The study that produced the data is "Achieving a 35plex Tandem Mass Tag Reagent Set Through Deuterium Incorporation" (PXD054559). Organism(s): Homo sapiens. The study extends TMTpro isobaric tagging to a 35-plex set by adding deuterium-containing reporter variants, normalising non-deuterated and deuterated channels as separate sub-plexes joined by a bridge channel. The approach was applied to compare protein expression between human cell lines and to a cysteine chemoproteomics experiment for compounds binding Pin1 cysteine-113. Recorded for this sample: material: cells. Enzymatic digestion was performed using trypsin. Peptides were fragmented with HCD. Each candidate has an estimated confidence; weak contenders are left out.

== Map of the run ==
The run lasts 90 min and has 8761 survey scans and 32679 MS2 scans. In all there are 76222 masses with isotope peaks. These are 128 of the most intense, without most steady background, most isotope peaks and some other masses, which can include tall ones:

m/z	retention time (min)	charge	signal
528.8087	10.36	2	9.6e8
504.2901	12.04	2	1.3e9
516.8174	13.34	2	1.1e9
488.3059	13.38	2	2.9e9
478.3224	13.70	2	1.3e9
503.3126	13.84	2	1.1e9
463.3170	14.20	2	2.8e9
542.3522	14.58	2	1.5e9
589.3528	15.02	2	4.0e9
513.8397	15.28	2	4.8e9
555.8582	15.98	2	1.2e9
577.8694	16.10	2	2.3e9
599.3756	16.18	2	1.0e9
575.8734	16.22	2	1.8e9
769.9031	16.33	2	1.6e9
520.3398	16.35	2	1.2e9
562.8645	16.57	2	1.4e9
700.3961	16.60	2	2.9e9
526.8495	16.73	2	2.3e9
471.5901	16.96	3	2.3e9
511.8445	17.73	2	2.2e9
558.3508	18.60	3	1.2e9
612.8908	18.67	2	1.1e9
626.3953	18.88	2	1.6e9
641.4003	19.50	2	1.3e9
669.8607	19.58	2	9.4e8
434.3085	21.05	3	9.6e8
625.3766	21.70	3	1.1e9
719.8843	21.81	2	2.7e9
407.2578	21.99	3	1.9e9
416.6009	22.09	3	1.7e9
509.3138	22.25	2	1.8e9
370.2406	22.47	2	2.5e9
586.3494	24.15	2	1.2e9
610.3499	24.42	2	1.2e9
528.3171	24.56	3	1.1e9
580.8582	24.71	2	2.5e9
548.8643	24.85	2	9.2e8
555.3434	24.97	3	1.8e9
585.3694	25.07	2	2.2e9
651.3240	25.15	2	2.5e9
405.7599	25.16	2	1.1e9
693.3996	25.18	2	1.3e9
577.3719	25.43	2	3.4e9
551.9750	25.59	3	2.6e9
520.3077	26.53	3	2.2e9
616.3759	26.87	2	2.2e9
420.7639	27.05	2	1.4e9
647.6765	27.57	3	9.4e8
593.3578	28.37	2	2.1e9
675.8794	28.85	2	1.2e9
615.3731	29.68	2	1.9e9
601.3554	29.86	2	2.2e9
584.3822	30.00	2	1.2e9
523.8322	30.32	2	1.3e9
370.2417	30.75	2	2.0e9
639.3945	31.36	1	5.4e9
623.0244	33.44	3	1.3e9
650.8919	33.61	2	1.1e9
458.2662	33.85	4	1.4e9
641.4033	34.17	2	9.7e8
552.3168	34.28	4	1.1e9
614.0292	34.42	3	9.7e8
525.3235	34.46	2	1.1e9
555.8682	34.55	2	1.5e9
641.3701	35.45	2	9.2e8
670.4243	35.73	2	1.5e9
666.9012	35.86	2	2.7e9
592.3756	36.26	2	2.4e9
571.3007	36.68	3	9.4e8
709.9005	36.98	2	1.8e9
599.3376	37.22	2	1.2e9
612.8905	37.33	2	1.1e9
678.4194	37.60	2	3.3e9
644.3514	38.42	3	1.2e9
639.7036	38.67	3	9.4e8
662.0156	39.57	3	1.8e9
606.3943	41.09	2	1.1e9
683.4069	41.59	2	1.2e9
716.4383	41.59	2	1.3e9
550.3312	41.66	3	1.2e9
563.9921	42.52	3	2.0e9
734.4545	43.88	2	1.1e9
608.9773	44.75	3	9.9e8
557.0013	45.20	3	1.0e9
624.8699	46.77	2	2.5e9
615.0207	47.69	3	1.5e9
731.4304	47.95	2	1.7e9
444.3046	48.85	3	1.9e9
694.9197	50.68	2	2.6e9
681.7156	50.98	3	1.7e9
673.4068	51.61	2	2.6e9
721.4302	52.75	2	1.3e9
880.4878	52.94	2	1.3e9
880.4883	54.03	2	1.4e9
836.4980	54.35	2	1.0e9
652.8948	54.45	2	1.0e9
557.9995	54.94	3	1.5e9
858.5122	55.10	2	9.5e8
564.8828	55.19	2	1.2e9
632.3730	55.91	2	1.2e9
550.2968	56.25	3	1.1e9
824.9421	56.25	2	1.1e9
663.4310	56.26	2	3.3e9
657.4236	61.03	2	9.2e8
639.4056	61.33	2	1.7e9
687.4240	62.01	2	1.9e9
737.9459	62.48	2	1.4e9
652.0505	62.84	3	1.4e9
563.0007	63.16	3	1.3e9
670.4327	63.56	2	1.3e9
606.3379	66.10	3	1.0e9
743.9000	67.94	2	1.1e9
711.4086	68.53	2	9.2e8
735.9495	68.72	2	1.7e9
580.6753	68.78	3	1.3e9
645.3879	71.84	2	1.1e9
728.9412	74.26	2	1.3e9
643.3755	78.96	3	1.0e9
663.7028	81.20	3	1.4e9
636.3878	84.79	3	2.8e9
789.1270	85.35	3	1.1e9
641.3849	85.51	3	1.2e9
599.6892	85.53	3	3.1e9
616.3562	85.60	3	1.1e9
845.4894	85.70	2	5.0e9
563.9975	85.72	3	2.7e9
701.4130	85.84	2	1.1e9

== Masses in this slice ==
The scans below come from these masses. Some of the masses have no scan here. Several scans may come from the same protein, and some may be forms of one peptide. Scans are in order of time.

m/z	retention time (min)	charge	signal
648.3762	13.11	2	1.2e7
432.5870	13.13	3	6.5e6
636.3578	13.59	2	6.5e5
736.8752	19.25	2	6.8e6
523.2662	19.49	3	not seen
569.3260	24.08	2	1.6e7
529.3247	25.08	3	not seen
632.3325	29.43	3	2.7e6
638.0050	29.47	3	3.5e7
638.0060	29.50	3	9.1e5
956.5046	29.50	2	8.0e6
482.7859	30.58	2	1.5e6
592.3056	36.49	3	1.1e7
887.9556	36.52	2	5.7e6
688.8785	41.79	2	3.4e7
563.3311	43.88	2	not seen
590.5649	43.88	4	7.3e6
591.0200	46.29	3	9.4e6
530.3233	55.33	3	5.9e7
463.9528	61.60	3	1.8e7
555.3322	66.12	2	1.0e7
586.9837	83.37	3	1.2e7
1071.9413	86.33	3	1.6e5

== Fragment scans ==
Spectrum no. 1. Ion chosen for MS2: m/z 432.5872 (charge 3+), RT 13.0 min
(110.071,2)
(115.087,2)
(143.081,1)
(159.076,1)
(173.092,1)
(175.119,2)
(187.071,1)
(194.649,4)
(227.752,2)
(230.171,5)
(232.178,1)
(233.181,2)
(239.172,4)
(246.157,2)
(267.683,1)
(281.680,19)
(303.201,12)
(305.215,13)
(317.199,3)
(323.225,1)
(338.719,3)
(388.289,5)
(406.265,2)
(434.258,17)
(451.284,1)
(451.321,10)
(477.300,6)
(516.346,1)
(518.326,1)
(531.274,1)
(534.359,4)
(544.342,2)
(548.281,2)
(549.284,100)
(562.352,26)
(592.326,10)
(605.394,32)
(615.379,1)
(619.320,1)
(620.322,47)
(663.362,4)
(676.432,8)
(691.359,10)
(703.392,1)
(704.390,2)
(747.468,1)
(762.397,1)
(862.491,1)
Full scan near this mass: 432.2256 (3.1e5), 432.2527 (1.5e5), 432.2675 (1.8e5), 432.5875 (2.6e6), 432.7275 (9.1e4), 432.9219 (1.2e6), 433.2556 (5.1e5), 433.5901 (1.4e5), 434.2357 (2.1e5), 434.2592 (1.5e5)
Peaks accounted for: y1 +K(+304.21) 451.321, y2 +T(-18.01) 534.359, y2^2 267.683, y3 +A 605.394, y3^2 303.201, y4 +A 676.432, y4^2 338.719, y5 +A 747.468, y6 +D 862.491, b1 +(+304.21)-E 434.258, b2 +D 549.284, b3 +A 620.322, b4 +A 691.359, b5 +A 762.397, y2-H2O 516.346, b2-H2O 531.274, a1 406.265, a3 592.326, a4 663.362, internal-AA-CO 115.087, internal-AA 143.081, internal-DA-CO 159.076, internal-DA 187.071, tag ion 305.215
Possible sequences:
- (+304.21)-EDAAAT(-18.01)K(+304.21): 90%
From: Kinectin (KTN1, Q86UP2)

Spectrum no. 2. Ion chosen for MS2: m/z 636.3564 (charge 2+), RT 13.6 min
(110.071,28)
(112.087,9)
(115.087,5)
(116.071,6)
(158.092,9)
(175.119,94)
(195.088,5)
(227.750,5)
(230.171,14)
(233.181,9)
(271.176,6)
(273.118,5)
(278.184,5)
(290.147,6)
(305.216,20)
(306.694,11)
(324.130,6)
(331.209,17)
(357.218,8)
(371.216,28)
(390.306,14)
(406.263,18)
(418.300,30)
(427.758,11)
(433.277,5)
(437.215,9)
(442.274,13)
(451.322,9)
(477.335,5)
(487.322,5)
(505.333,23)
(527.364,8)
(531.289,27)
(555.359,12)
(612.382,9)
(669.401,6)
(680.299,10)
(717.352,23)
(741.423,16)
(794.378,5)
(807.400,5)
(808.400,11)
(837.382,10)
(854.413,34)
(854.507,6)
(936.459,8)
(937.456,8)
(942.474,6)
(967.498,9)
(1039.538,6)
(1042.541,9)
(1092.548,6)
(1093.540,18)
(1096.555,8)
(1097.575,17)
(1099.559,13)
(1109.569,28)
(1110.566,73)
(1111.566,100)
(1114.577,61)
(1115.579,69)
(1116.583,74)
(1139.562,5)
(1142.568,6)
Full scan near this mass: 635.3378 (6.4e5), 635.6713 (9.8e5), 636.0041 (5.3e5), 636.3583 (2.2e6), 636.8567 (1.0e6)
Peaks accounted for: y1 +R 175.119, y2 +D 290.147, y4 +LQ 531.289, y6 +GE 717.352, y7 +H 854.413, b1 +(+304.21)-L 418.300, b2 +H 555.359, b3 +G 612.382, b4 +E 741.423, b4^2 371.216, b5 +L 854.507, b5^2 427.758, y1-NH3 158.092, y2-NH3 273.118, y7-NH3 837.382, a1 390.306, a2 527.364, internal-HGE 324.130, internal-HGEL 437.215, imm H 110.071, imm R-NH3 112.087, tag ion 305.216
Possible sequences:
- (+304.21)-LHGELQDR: 99%
From: Nucleolar RNA helicase 2 (DDX21, Q9NR30)

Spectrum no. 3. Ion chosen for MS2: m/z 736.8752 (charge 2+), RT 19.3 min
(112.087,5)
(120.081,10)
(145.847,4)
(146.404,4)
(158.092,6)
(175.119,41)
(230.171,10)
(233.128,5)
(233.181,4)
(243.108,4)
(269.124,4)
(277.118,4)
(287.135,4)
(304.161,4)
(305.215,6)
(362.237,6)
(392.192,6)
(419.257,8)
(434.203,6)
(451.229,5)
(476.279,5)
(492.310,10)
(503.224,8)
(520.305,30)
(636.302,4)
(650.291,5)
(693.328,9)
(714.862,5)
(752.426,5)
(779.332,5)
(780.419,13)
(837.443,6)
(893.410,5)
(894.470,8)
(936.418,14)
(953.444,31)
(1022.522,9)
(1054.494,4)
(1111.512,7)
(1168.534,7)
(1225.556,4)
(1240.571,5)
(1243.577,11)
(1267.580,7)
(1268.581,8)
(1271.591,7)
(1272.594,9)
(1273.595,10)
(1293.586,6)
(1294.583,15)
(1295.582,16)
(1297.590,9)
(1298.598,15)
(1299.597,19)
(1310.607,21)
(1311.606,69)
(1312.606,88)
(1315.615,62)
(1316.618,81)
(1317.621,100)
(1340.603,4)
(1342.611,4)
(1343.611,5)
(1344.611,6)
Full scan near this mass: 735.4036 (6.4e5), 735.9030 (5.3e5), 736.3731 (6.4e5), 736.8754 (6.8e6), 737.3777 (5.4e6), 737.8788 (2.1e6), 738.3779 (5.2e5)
Peaks accounted for: y1 +R 175.119, y2 +E 304.161, y3 +F 451.229, y5 +GQ 636.302, y6 +G 693.328, y8 +PY 953.444, y9 +T 1054.494, y10 +G 1111.512, b1 +(+304.21)-G 362.237, b2 +G 419.257, b3 +T 520.305, b5 +PY 780.419, b6 +G 837.443, b7 +G 894.470, b8 +Q 1022.522, y1-NH3 158.092, y2-NH3 287.135, y3-NH3 434.203, y8-NH3 936.418, a3 492.310, a5 752.426, internal-GGQ 243.108, internal-PYGGQ 503.224, internal-PYGGQF 650.291, imm R-NH3 112.087, imm F 120.081, tag ion 305.215
Possible sequences:
- (+304.21)-GGTPYGGQFER: 99%
From: Nucleolar RNA helicase 2 (DDX21, Q9NR30)

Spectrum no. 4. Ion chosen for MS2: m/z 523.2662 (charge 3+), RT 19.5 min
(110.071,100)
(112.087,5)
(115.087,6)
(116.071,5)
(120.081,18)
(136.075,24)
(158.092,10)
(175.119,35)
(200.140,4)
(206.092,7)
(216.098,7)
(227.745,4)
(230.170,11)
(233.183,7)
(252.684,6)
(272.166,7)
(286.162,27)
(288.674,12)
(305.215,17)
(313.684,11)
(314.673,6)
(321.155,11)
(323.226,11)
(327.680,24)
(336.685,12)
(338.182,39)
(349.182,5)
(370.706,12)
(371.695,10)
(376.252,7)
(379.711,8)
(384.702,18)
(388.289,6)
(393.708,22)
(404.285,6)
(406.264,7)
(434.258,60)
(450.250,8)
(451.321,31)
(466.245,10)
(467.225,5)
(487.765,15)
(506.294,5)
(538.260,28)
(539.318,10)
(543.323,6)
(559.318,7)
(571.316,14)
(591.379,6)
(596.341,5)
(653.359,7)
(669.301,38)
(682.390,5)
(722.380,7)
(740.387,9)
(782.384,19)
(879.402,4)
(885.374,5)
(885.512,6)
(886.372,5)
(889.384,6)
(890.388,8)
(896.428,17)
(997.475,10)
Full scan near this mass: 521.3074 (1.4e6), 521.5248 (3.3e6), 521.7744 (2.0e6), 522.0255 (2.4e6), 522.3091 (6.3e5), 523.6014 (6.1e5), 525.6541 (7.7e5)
Peaks accounted for: y1 +R 175.119, y2 +Y 338.182, y3 +E 467.225, y4 +A 538.260, y5 +M 669.301, y6 +L 782.384, y7 +N 896.428, y8 +T 997.475, b1 +(+304.21)-E 434.258, b2 +H 571.316, b2^2 286.162, b3^2 +T 336.685, b4^2 +N 393.708, b5^2 +L 450.250, y1-NH3 158.092, y2-NH3 321.155, y7-NH3 879.402, b3-H2O^2 327.680, b4-H2O^2 384.702, a1 406.264, a2 543.323, internal-TN 216.098, imm H 110.071, imm R-NH3 112.087, imm Y 136.075, tag ion 305.215
Possible sequences:
- (+304.21)-EHTNLMAEYR: 99%
From: Histone-lysine N-methyltransferase 2D (KMT2D, O14686)

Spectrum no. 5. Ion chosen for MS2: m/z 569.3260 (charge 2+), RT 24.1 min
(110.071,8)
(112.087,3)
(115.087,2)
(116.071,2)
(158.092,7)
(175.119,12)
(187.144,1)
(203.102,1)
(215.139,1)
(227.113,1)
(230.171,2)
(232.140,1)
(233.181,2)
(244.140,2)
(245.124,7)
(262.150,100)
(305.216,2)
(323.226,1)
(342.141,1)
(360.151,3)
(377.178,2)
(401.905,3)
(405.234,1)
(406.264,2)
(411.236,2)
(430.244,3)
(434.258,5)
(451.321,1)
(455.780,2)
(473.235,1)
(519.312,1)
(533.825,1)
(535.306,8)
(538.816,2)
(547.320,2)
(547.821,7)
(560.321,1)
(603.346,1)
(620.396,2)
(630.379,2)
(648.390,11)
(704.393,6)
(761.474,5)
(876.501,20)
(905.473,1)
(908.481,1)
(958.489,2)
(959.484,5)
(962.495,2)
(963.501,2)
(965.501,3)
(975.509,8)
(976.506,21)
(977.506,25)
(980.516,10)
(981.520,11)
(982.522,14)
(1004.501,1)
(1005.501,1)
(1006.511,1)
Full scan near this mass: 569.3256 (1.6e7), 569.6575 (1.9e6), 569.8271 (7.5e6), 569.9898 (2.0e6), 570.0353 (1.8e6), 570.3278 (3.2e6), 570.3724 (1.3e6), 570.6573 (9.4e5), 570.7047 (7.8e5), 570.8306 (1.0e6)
Peaks accounted for: y1 +R 175.119, y2 +S 262.150, y3 +D 377.178, y5 +LL 603.346, y6 +T 704.393, b1 +(+304.21)-E 434.258, b2 +T 535.306, b3 +L 648.390, b4 +L 761.474, b5 +D 876.501, y1-NH3 158.092, y2-H2O 244.140, y2-NH3 245.124, y3-NH3 360.151, y4-NH3 473.235, b3-H2O 630.379, a1 406.264, a3 620.396, p-H2O^2 560.321, internal-TL-CO 187.144, internal-TL 215.139, imm R-NH3 112.087, tag ion 305.216
Possible sequences:
- (+304.21)-ETLLDSR: 99%
From: Exportin-4 (XPO4, Q9C0E2)

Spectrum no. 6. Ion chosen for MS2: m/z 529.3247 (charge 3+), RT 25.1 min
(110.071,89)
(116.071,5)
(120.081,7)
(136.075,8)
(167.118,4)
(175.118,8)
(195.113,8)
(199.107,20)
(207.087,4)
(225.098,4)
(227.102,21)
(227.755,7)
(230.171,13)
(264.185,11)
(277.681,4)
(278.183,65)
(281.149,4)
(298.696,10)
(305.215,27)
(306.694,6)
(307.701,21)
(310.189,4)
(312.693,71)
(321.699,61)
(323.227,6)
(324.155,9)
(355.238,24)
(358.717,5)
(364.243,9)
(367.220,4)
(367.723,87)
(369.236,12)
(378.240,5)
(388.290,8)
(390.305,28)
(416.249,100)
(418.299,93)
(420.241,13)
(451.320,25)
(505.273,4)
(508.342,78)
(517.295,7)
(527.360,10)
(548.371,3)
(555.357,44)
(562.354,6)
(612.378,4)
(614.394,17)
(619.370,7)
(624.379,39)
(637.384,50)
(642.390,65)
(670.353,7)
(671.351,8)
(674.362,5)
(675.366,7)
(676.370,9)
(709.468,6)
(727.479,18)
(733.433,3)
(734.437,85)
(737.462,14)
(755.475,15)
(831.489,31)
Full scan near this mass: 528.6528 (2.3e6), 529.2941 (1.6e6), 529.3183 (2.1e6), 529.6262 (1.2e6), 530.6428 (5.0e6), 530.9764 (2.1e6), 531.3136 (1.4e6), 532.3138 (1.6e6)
Peaks accounted for: y1 +K(+304.21) 451.320, y2 +G 508.342, y3 +E 637.384, y4 +P 734.437, y4^2 367.723, y5 +P 831.489, y5^2 416.249, b1 +(+304.21)-I 418.299, b2 +H 555.357, b2^2 278.183, b3 +S 642.390, b3^2 321.699, b4 +L 755.475, b4^2 378.240, y3-H2O 619.370, y3-H2O^2 310.189, y4-H2O^2 358.717, b3-H2O 624.379, b3-H2O^2 312.693, b4-H2O 737.462, b4-H2O^2 369.236, a1 390.305, a2 527.360, a3 614.394, a4 727.479, internal-PP-CO 167.118, internal-PP 195.113, internal-PE-CO 199.107, internal-HS-H2O 207.087, internal-HS 225.098, internal-PE 227.102, internal-PPE 324.155, imm H 110.071, tag ion 305.215
Possible sequences:
- (+304.21)-IHSLPPEGK(+304.21): 99%
From: Cytochrome c oxidase subunit 8A, mitochondrial (COX8A, P10176)

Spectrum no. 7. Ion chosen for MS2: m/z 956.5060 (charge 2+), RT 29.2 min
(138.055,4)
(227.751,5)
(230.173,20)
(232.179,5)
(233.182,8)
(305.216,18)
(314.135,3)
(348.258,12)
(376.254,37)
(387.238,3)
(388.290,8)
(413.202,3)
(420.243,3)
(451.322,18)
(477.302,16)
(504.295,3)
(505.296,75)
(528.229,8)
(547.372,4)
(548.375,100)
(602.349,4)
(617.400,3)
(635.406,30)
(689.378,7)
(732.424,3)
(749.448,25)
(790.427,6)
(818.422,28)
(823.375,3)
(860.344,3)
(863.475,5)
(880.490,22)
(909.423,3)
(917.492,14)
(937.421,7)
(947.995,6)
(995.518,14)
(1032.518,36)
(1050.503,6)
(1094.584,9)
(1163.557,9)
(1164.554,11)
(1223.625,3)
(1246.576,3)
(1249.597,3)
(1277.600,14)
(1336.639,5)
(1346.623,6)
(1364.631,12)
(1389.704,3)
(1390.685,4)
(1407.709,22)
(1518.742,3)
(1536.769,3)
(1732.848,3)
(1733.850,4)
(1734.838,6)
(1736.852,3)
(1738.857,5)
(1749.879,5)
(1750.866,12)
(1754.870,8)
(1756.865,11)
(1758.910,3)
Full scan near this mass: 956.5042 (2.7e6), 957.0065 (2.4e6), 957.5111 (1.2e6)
Peaks accounted for: y1 +K(+304.21) 451.322, y2 +P 548.375, y3 +S 635.406, y4 +N 749.448, y5 +M 880.490, y6 +D 995.518, y7 +V 1094.584, y8 +E 1223.625, y10 +PS 1407.709, y11 +E 1536.769, b1 +(+304.21)-A 376.254, b2 +E 505.296, b3 +P 602.349, b4 +S 689.378, b5 +E 818.422, b6 +V 917.492, b7 +D 1032.518, b8 +M 1163.557, b9 +N 1277.600, b10 +S 1364.631, y3-H2O 617.400, y4-NH3 732.424, y10-H2O 1389.704, y10-NH3 1390.685, y11-H2O 1518.742, b10-H2O 1346.623, a1 348.258, a2 477.302, a5 790.427, a10 1336.639, p-NH3^2 947.995, internal-EPS 314.135, internal-PSEV 413.202, internal-PSEVD 528.229, tag ion 305.216, b8 M+1 1164.554
Possible sequences:
- (+304.21)-AEPSEVDMNSPK(+304.21): 99%
From: Nucleolar RNA helicase 2 (DDX21, Q9NR30)

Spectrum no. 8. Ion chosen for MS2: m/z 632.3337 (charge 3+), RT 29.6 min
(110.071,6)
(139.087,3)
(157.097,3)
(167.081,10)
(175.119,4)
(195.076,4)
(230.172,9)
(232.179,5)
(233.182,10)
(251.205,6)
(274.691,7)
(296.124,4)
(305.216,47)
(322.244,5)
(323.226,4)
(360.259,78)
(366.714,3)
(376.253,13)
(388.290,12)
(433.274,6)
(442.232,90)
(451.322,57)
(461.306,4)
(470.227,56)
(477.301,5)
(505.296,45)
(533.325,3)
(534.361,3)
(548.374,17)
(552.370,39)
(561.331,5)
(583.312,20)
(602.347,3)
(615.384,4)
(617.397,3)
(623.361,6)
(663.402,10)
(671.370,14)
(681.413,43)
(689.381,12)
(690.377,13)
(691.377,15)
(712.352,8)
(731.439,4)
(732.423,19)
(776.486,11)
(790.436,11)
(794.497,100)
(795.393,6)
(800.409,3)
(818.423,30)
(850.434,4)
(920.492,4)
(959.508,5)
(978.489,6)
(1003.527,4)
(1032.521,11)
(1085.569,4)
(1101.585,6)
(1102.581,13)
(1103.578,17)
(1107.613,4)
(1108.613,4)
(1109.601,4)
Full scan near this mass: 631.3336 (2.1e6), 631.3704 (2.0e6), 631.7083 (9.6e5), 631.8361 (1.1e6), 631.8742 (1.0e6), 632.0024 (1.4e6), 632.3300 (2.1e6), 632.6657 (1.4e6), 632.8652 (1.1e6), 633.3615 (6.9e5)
Peaks accounted for: y1 +K(+304.21) 451.322, y2 +P 548.374, y2^2 274.691, y4 +N(-17.03)S 732.423, y4^2 366.714, y6 +DM 978.489, b1 +(+304.21)-A 376.253, b2 +E 505.296, b3 +P 602.347, b4 +S 689.381, b5 +E 818.423, b7 +VD 1032.521, y3-H2O 617.397, b4-H2O 671.370, b5-H2O 800.409, a2 477.301, tag ion 305.216
Possible sequences:
- (+304.21)-AEPSEVDMN(-17.03)SPK(+304.21): 40%
From: Nucleolar RNA helicase 2 (DDX21, Q9NR30), if the peptide is right

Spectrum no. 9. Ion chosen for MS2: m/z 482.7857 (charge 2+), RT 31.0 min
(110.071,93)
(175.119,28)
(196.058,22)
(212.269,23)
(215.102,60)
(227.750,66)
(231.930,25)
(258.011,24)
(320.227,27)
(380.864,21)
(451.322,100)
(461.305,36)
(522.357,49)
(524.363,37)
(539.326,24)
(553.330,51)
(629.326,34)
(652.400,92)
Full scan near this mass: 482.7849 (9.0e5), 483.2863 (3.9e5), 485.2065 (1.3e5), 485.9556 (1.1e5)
Peaks accounted for: -
Possible sequences: no reliable match

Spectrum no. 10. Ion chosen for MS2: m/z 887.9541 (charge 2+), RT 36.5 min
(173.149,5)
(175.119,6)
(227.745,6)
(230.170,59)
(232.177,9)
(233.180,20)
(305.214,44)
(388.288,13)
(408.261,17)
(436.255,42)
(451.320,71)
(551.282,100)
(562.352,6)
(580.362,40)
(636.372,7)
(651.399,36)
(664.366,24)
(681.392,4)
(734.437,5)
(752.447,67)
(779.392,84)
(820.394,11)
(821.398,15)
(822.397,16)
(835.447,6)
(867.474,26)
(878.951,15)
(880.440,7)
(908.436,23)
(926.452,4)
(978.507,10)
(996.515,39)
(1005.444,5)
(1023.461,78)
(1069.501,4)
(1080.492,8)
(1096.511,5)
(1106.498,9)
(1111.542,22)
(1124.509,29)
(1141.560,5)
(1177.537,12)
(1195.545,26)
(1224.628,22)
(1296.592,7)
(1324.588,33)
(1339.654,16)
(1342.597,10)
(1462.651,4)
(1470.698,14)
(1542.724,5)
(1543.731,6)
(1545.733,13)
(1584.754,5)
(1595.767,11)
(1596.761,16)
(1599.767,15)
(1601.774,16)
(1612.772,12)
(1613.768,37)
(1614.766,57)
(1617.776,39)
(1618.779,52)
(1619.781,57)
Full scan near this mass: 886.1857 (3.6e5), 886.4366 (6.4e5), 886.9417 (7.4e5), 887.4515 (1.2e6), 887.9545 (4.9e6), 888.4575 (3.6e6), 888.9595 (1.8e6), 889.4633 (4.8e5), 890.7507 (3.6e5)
Peaks accounted for: y1 +K(+304.21) 451.320, y2 +E 580.362, y3 +A 651.399, y4 +T 752.447, y5 +D 867.474, y6 +E 996.515, y7 +D 1111.542, y8 +L 1224.628, y9 +D 1339.654, b1 +(+304.21)-M 436.255, b2 +D 551.282, b3 +L 664.366, b4 +D 779.392, b5 +E 908.436, b6 +D 1023.461, b7 +T 1124.509, b8 +A 1195.545, b9 +E 1324.588, y2-H2O 562.352, y4-H2O 734.437, y6-H2O 978.507, b6-H2O 1005.444, b7-H2O 1106.498, b8-H2O 1177.537, a1 408.261, a3 636.372, a5 880.440, a7 1096.511, a9 1296.592, p-H2O^2 878.951, tag ion 305.214
Possible sequences:
- (+304.21)-MDLDEDTAEK(+304.21): 99%
From: 3-keto-steroid reductase/17-beta-hydroxysteroid dehydrogenase 7 (HSD17B7, P56937)

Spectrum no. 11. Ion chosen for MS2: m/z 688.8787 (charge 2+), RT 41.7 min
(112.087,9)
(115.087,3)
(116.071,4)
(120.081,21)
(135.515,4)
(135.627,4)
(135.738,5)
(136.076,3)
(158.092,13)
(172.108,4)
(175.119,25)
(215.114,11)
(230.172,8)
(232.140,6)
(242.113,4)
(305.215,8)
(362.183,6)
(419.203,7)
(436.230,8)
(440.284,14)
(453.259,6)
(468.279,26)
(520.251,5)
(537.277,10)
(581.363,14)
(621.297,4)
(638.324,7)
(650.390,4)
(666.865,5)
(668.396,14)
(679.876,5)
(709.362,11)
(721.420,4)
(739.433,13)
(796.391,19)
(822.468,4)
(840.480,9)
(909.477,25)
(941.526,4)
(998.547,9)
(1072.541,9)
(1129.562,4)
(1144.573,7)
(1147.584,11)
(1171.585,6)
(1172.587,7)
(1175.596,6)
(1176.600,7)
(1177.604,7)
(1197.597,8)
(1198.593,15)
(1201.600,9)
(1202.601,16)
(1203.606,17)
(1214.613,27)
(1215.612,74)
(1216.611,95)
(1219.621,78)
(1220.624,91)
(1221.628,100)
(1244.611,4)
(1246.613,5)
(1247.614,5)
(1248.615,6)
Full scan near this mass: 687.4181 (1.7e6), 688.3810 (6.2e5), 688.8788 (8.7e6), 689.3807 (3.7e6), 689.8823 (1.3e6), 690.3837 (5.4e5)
Peaks accounted for: y1 +R 175.119, y2 +G 232.140, y4 +GF 436.230, y5 +T 537.277, y6 +T 638.324, y7 +A 709.362, y8 +S 796.391, y9 +L 909.477, b1 +(+304.21)-Y 468.279, b2 +L 581.363, b3 +S 668.396, b4 +A 739.433, b5 +T 840.480, b6 +T 941.526, b7 +G 998.547, y1-NH3 158.092, y2-NH3 215.114, y3-NH3 362.183, y4-NH3 419.203, y5-NH3 520.251, y6-NH3 621.297, b3-H2O 650.390, b4-H2O 721.420, b5-H2O 822.468, a1 440.284, p-H2O^2 679.876, imm R-NH3 112.087, imm F 120.081, imm Y 136.076, tag ion 305.215
Possible sequences:
- (+304.21)-YLSATTGFGR: 99%
From: 3-keto-steroid reductase/17-beta-hydroxysteroid dehydrogenase 7 (HSD17B7, P56937)

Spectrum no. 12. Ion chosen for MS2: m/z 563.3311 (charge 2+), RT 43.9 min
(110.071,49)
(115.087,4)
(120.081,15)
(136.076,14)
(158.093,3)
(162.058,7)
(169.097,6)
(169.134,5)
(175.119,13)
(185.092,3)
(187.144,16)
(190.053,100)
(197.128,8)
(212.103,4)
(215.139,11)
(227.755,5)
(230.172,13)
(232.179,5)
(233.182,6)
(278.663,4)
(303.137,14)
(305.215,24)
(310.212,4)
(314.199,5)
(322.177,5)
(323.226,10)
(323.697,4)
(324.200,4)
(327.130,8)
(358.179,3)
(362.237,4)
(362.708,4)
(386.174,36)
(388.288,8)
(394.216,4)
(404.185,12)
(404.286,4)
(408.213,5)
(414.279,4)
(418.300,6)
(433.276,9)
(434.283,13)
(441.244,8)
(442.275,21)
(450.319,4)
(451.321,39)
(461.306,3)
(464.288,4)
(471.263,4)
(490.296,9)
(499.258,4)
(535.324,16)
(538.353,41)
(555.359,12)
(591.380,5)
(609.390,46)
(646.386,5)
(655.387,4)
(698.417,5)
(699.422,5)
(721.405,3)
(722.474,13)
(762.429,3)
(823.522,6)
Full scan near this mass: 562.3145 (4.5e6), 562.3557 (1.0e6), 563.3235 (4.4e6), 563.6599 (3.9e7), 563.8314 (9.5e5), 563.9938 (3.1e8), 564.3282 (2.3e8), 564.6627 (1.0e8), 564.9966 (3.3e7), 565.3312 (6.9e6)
Peaks accounted for: y1 +K(+304.21) 451.321, y2 +S 538.353, y3 +A 609.390, y4 +L 722.474, y5 +T 823.522, b1 +(+42.01)-M(+15.99) 190.053, b2 +L 303.137, b3 +T 404.185, y3-H2O 591.380, b3-H2O 386.174, b4-H2O 499.258, a1 162.058, internal-LT-CO 187.144, internal-LT-H2O 197.128, internal-LT 215.139, tag ion 305.215
Possible sequences:
- (+42.01)-M(+15.99)LTLASK(+304.21): 99%
From: NEDD8-conjugating enzyme UBE2F (UBE2F, Q969M7)

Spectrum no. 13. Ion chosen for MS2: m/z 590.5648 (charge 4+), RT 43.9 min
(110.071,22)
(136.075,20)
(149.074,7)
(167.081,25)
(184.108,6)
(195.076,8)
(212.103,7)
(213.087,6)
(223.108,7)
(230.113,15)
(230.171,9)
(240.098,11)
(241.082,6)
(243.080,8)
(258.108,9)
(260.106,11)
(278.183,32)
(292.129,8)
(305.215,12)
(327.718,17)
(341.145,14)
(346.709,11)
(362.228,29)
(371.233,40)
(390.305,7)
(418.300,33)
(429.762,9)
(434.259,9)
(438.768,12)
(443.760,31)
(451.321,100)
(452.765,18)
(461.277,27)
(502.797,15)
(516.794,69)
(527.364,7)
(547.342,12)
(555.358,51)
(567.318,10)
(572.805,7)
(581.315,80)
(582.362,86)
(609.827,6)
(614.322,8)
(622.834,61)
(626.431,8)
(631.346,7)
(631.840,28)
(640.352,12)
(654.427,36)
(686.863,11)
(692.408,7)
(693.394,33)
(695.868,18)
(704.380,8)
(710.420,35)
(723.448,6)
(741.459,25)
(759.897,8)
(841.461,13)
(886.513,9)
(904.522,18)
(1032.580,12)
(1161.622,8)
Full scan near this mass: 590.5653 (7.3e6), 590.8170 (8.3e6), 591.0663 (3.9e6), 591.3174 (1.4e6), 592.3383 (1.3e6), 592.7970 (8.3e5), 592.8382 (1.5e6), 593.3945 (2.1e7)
Peaks accounted for: y1 +K(+304.21) 451.321, y2 +M 582.362, y3 +Q 710.420, y4 +M 841.461, b1 +(+304.21)-I 418.300, b2 +H 555.358, b2^2 278.183, b3 +V 654.427, b3^2 327.718, b4 +S 741.459, b4^2 371.233, b5 +Y 904.522, b5^2 452.765, b6 +Q 1032.580, b6^2 516.794, b7 +E 1161.622, b7^2 581.315, b8^2 +T 631.840, b9^2 +Q 695.868, b10^2 +Q 759.897, y3-H2O 692.408, y3-NH3 693.394, b4-H2O 723.448, b4-H2O^2 362.228, b5-H2O 886.513, b5-H2O^2 443.760, b7-NH3^2 572.805, b8-H2O^2 622.834, b9-H2O^2 686.863, a1 390.305, a2 527.364, a3 626.431, internal-TQ-H2O 212.103, internal-TQ 230.113, internal-QE-H2O 240.098, internal-QE 258.108, internal-QM 260.106, internal-YQ 292.129, imm H 110.071, imm Y 136.075, tag ion 305.215
Possible sequences:
- (+304.21)-IHVSYQETQQMQMK(+304.21): 99%
From: Kinectin (KTN1, Q86UP2)

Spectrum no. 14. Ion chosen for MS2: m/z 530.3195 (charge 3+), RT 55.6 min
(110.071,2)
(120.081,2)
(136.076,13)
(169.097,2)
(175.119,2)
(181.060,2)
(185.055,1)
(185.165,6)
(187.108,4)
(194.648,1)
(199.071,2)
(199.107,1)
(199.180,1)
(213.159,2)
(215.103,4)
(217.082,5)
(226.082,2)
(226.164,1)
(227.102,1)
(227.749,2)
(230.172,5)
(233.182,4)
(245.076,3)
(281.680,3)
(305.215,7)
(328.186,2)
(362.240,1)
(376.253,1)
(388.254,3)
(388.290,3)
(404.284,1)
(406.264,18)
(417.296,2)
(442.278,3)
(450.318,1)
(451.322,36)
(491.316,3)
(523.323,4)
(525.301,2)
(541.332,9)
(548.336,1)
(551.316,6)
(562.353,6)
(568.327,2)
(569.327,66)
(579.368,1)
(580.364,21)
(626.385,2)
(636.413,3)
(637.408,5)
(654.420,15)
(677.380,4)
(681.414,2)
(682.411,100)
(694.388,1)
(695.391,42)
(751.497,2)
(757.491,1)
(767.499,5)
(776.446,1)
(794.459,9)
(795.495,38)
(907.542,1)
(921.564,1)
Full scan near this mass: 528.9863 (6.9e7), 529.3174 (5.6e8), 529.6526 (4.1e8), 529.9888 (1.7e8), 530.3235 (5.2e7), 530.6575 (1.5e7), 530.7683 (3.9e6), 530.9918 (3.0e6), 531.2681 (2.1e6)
Peaks accounted for: y1 +K(+304.21) 451.322, y1^2 226.164, y2 +E 580.364, y3 +D 695.391, y4 +V 794.459, y5 +L 907.542, b1 +(+304.21)-T 406.264, b2 +Y 569.327, b3 +L 682.411, b4 +L 795.495, y2-H2O 562.353, y2-H2O^2 281.680, y3-H2O 677.380, y4-H2O 776.446, b2-H2O 551.316, a2 541.332, a3 654.420, a4 767.499, internal-LV-CO 185.165, internal-VD-CO 187.108, internal-LV 213.159, internal-VD 215.103, internal-DE-CO 217.082, internal-DE 245.076, internal-LVD 328.186, imm Y 136.076, tag ion 305.215
Possible sequences:
- (+304.21)-TYLLVDEK(+304.21): 99%
From: Exportin-4 (XPO4, Q9C0E2)

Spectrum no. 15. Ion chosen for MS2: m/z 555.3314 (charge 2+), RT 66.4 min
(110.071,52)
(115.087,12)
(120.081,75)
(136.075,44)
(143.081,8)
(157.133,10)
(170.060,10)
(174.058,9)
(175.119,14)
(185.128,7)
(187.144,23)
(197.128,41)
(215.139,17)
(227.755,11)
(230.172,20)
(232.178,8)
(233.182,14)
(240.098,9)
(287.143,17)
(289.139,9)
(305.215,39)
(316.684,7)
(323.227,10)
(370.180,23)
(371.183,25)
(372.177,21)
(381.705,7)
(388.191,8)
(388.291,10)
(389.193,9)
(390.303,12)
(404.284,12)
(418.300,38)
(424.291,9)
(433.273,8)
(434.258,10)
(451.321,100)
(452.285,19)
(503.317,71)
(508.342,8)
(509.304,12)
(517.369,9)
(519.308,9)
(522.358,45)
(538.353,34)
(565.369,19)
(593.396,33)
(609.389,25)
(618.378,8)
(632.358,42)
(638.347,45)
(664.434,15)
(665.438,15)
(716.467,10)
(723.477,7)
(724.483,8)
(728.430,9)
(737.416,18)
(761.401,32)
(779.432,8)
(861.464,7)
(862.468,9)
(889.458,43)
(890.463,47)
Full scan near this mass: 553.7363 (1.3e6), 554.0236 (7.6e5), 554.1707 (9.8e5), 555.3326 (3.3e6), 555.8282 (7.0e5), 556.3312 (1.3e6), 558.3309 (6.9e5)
Compared with scan 12, the neutral mass is about 16.00 Da lighter. Shared peaks include that scan's y1, y2 and y3. Moved by the same mass: scan 12's b1 to 174.058, b2 to 287.143, b3 to 388.191.
Peaks accounted for: y1 +K(+304.21) 451.321, y2 +S 538.353, y3 +A 609.389, b1 +(+42.01)-M 174.058, b2 +L 287.143, b3 +T 388.191, b3-H2O 370.180, tag ion 305.215
Possible sequences:
- (+42.01)-MLTLASK(+304.21): 98%
From: NEDD8-conjugating enzyme UBE2F (UBE2F, Q969M7)

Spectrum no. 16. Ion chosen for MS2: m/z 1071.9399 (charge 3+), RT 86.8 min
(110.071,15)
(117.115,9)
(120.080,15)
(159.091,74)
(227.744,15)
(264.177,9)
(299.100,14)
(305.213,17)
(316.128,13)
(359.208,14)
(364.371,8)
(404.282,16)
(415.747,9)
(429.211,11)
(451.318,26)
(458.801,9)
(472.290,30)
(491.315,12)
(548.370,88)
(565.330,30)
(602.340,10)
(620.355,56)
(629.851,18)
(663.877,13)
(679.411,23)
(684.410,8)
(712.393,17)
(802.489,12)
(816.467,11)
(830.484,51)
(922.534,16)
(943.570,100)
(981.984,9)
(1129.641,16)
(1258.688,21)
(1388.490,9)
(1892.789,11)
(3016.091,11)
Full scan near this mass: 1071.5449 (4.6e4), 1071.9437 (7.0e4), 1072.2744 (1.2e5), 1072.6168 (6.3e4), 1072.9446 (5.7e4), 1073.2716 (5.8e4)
Peaks accounted for: y1 +K(+304.21) 451.318, y2 +P 548.370, y3 +M 679.411, y4 +H 816.467, y9^2 663.877, b1 +(+304.21)-V 404.282, b2 +S 491.315, b3 +E 620.355, b5 +PL 830.484, b6 +L 943.570, b7 +W 1129.641, b8 +E 1258.688, b3-H2O 602.340, internal-WE 316.128, internal-LWE 429.211, imm H 110.071, imm F 120.080, imm W 159.091, tag ion 305.213
Possible sequences:
- (+304.21)-VSEPLLWELFLQAGPVVNTHMPK(+304.21): 99%
From: Splicing factor 3B subunit 4 (SF3B4, Q15427)

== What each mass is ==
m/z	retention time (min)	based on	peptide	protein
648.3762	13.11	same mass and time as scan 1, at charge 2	(+304.21)-EDAAAT(-18.01)K(+304.21)	KTN1
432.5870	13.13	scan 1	(+304.21)-EDAAAT(-18.01)K(+304.21)	KTN1
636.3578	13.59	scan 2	(+304.21)-LHGELQDR	DDX21
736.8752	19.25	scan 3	(+304.21)-GGTPYGGQFER	DDX21
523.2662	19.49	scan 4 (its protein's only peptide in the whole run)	(+304.21)-EHTNLMAEYR	KMT2D (rests on one peptide)
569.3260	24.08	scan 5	(+304.21)-ETLLDSR	XPO4
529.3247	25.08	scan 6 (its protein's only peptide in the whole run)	(+304.21)-IHSLPPEGK(+304.21)	COX8A (rests on one peptide)
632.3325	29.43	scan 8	(+304.21)-AEPSEVDMN(-17.03)SPK(+304.21) (only a guess)	DDX21, if the peptide is right
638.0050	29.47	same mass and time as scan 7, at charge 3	(+304.21)-AEPSEVDMNSPK(+304.21)	DDX21
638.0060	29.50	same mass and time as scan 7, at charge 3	(+304.21)-AEPSEVDMNSPK(+304.21)	DDX21
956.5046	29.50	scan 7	(+304.21)-AEPSEVDMNSPK(+304.21)	DDX21
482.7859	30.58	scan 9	unassigned	-
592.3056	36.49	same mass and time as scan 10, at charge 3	(+304.21)-MDLDEDTAEK(+304.21)	HSD17B7
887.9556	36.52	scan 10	(+304.21)-MDLDEDTAEK(+304.21)	HSD17B7
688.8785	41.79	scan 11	(+304.21)-YLSATTGFGR	HSD17B7
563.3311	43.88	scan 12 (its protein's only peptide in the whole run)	(+42.01)-M(+15.99)LTLASK(+304.21)	UBE2F (rests on one peptide)
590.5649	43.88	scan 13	(+304.21)-IHVSYQETQQMQMK(+304.21)	KTN1
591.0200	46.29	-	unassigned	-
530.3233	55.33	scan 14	(+304.21)-TYLLVDEK(+304.21)	XPO4
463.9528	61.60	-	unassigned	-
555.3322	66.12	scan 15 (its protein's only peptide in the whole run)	(+42.01)-MLTLASK(+304.21)	UBE2F (rests on one peptide)
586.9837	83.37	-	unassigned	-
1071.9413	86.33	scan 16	(+304.21)-VSEPLLWELFLQAGPVVNTHMPK(+304.21)	SF3B4

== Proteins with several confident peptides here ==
- Scans 1 and 13: 2 peptides of Kinectin (KTN1, Q86UP2). These scans cover residues 346-352 and 394-407 of its 1357 residues.
- Scans 2, 3 and 7: 3 peptides of Nucleolar RNA helicase 2 (DDX21, Q9NR30). These scans cover residues 62-73, 248-255 and 294-304 of its 783 residues. Scan 8 may belong here too.
- Scans 5 and 14: 2 peptides of Exportin-4 (XPO4, Q9C0E2). These scans cover residues 267-273 and 648-655 of its 1151 residues.
- Scans 10 and 11: 2 peptides of 3-keto-steroid reductase/17-beta-hydroxysteroid dehydrogenase 7 (HSD17B7, P56937). These scans cover residues 285-294 and 302-311 of its 341 residues.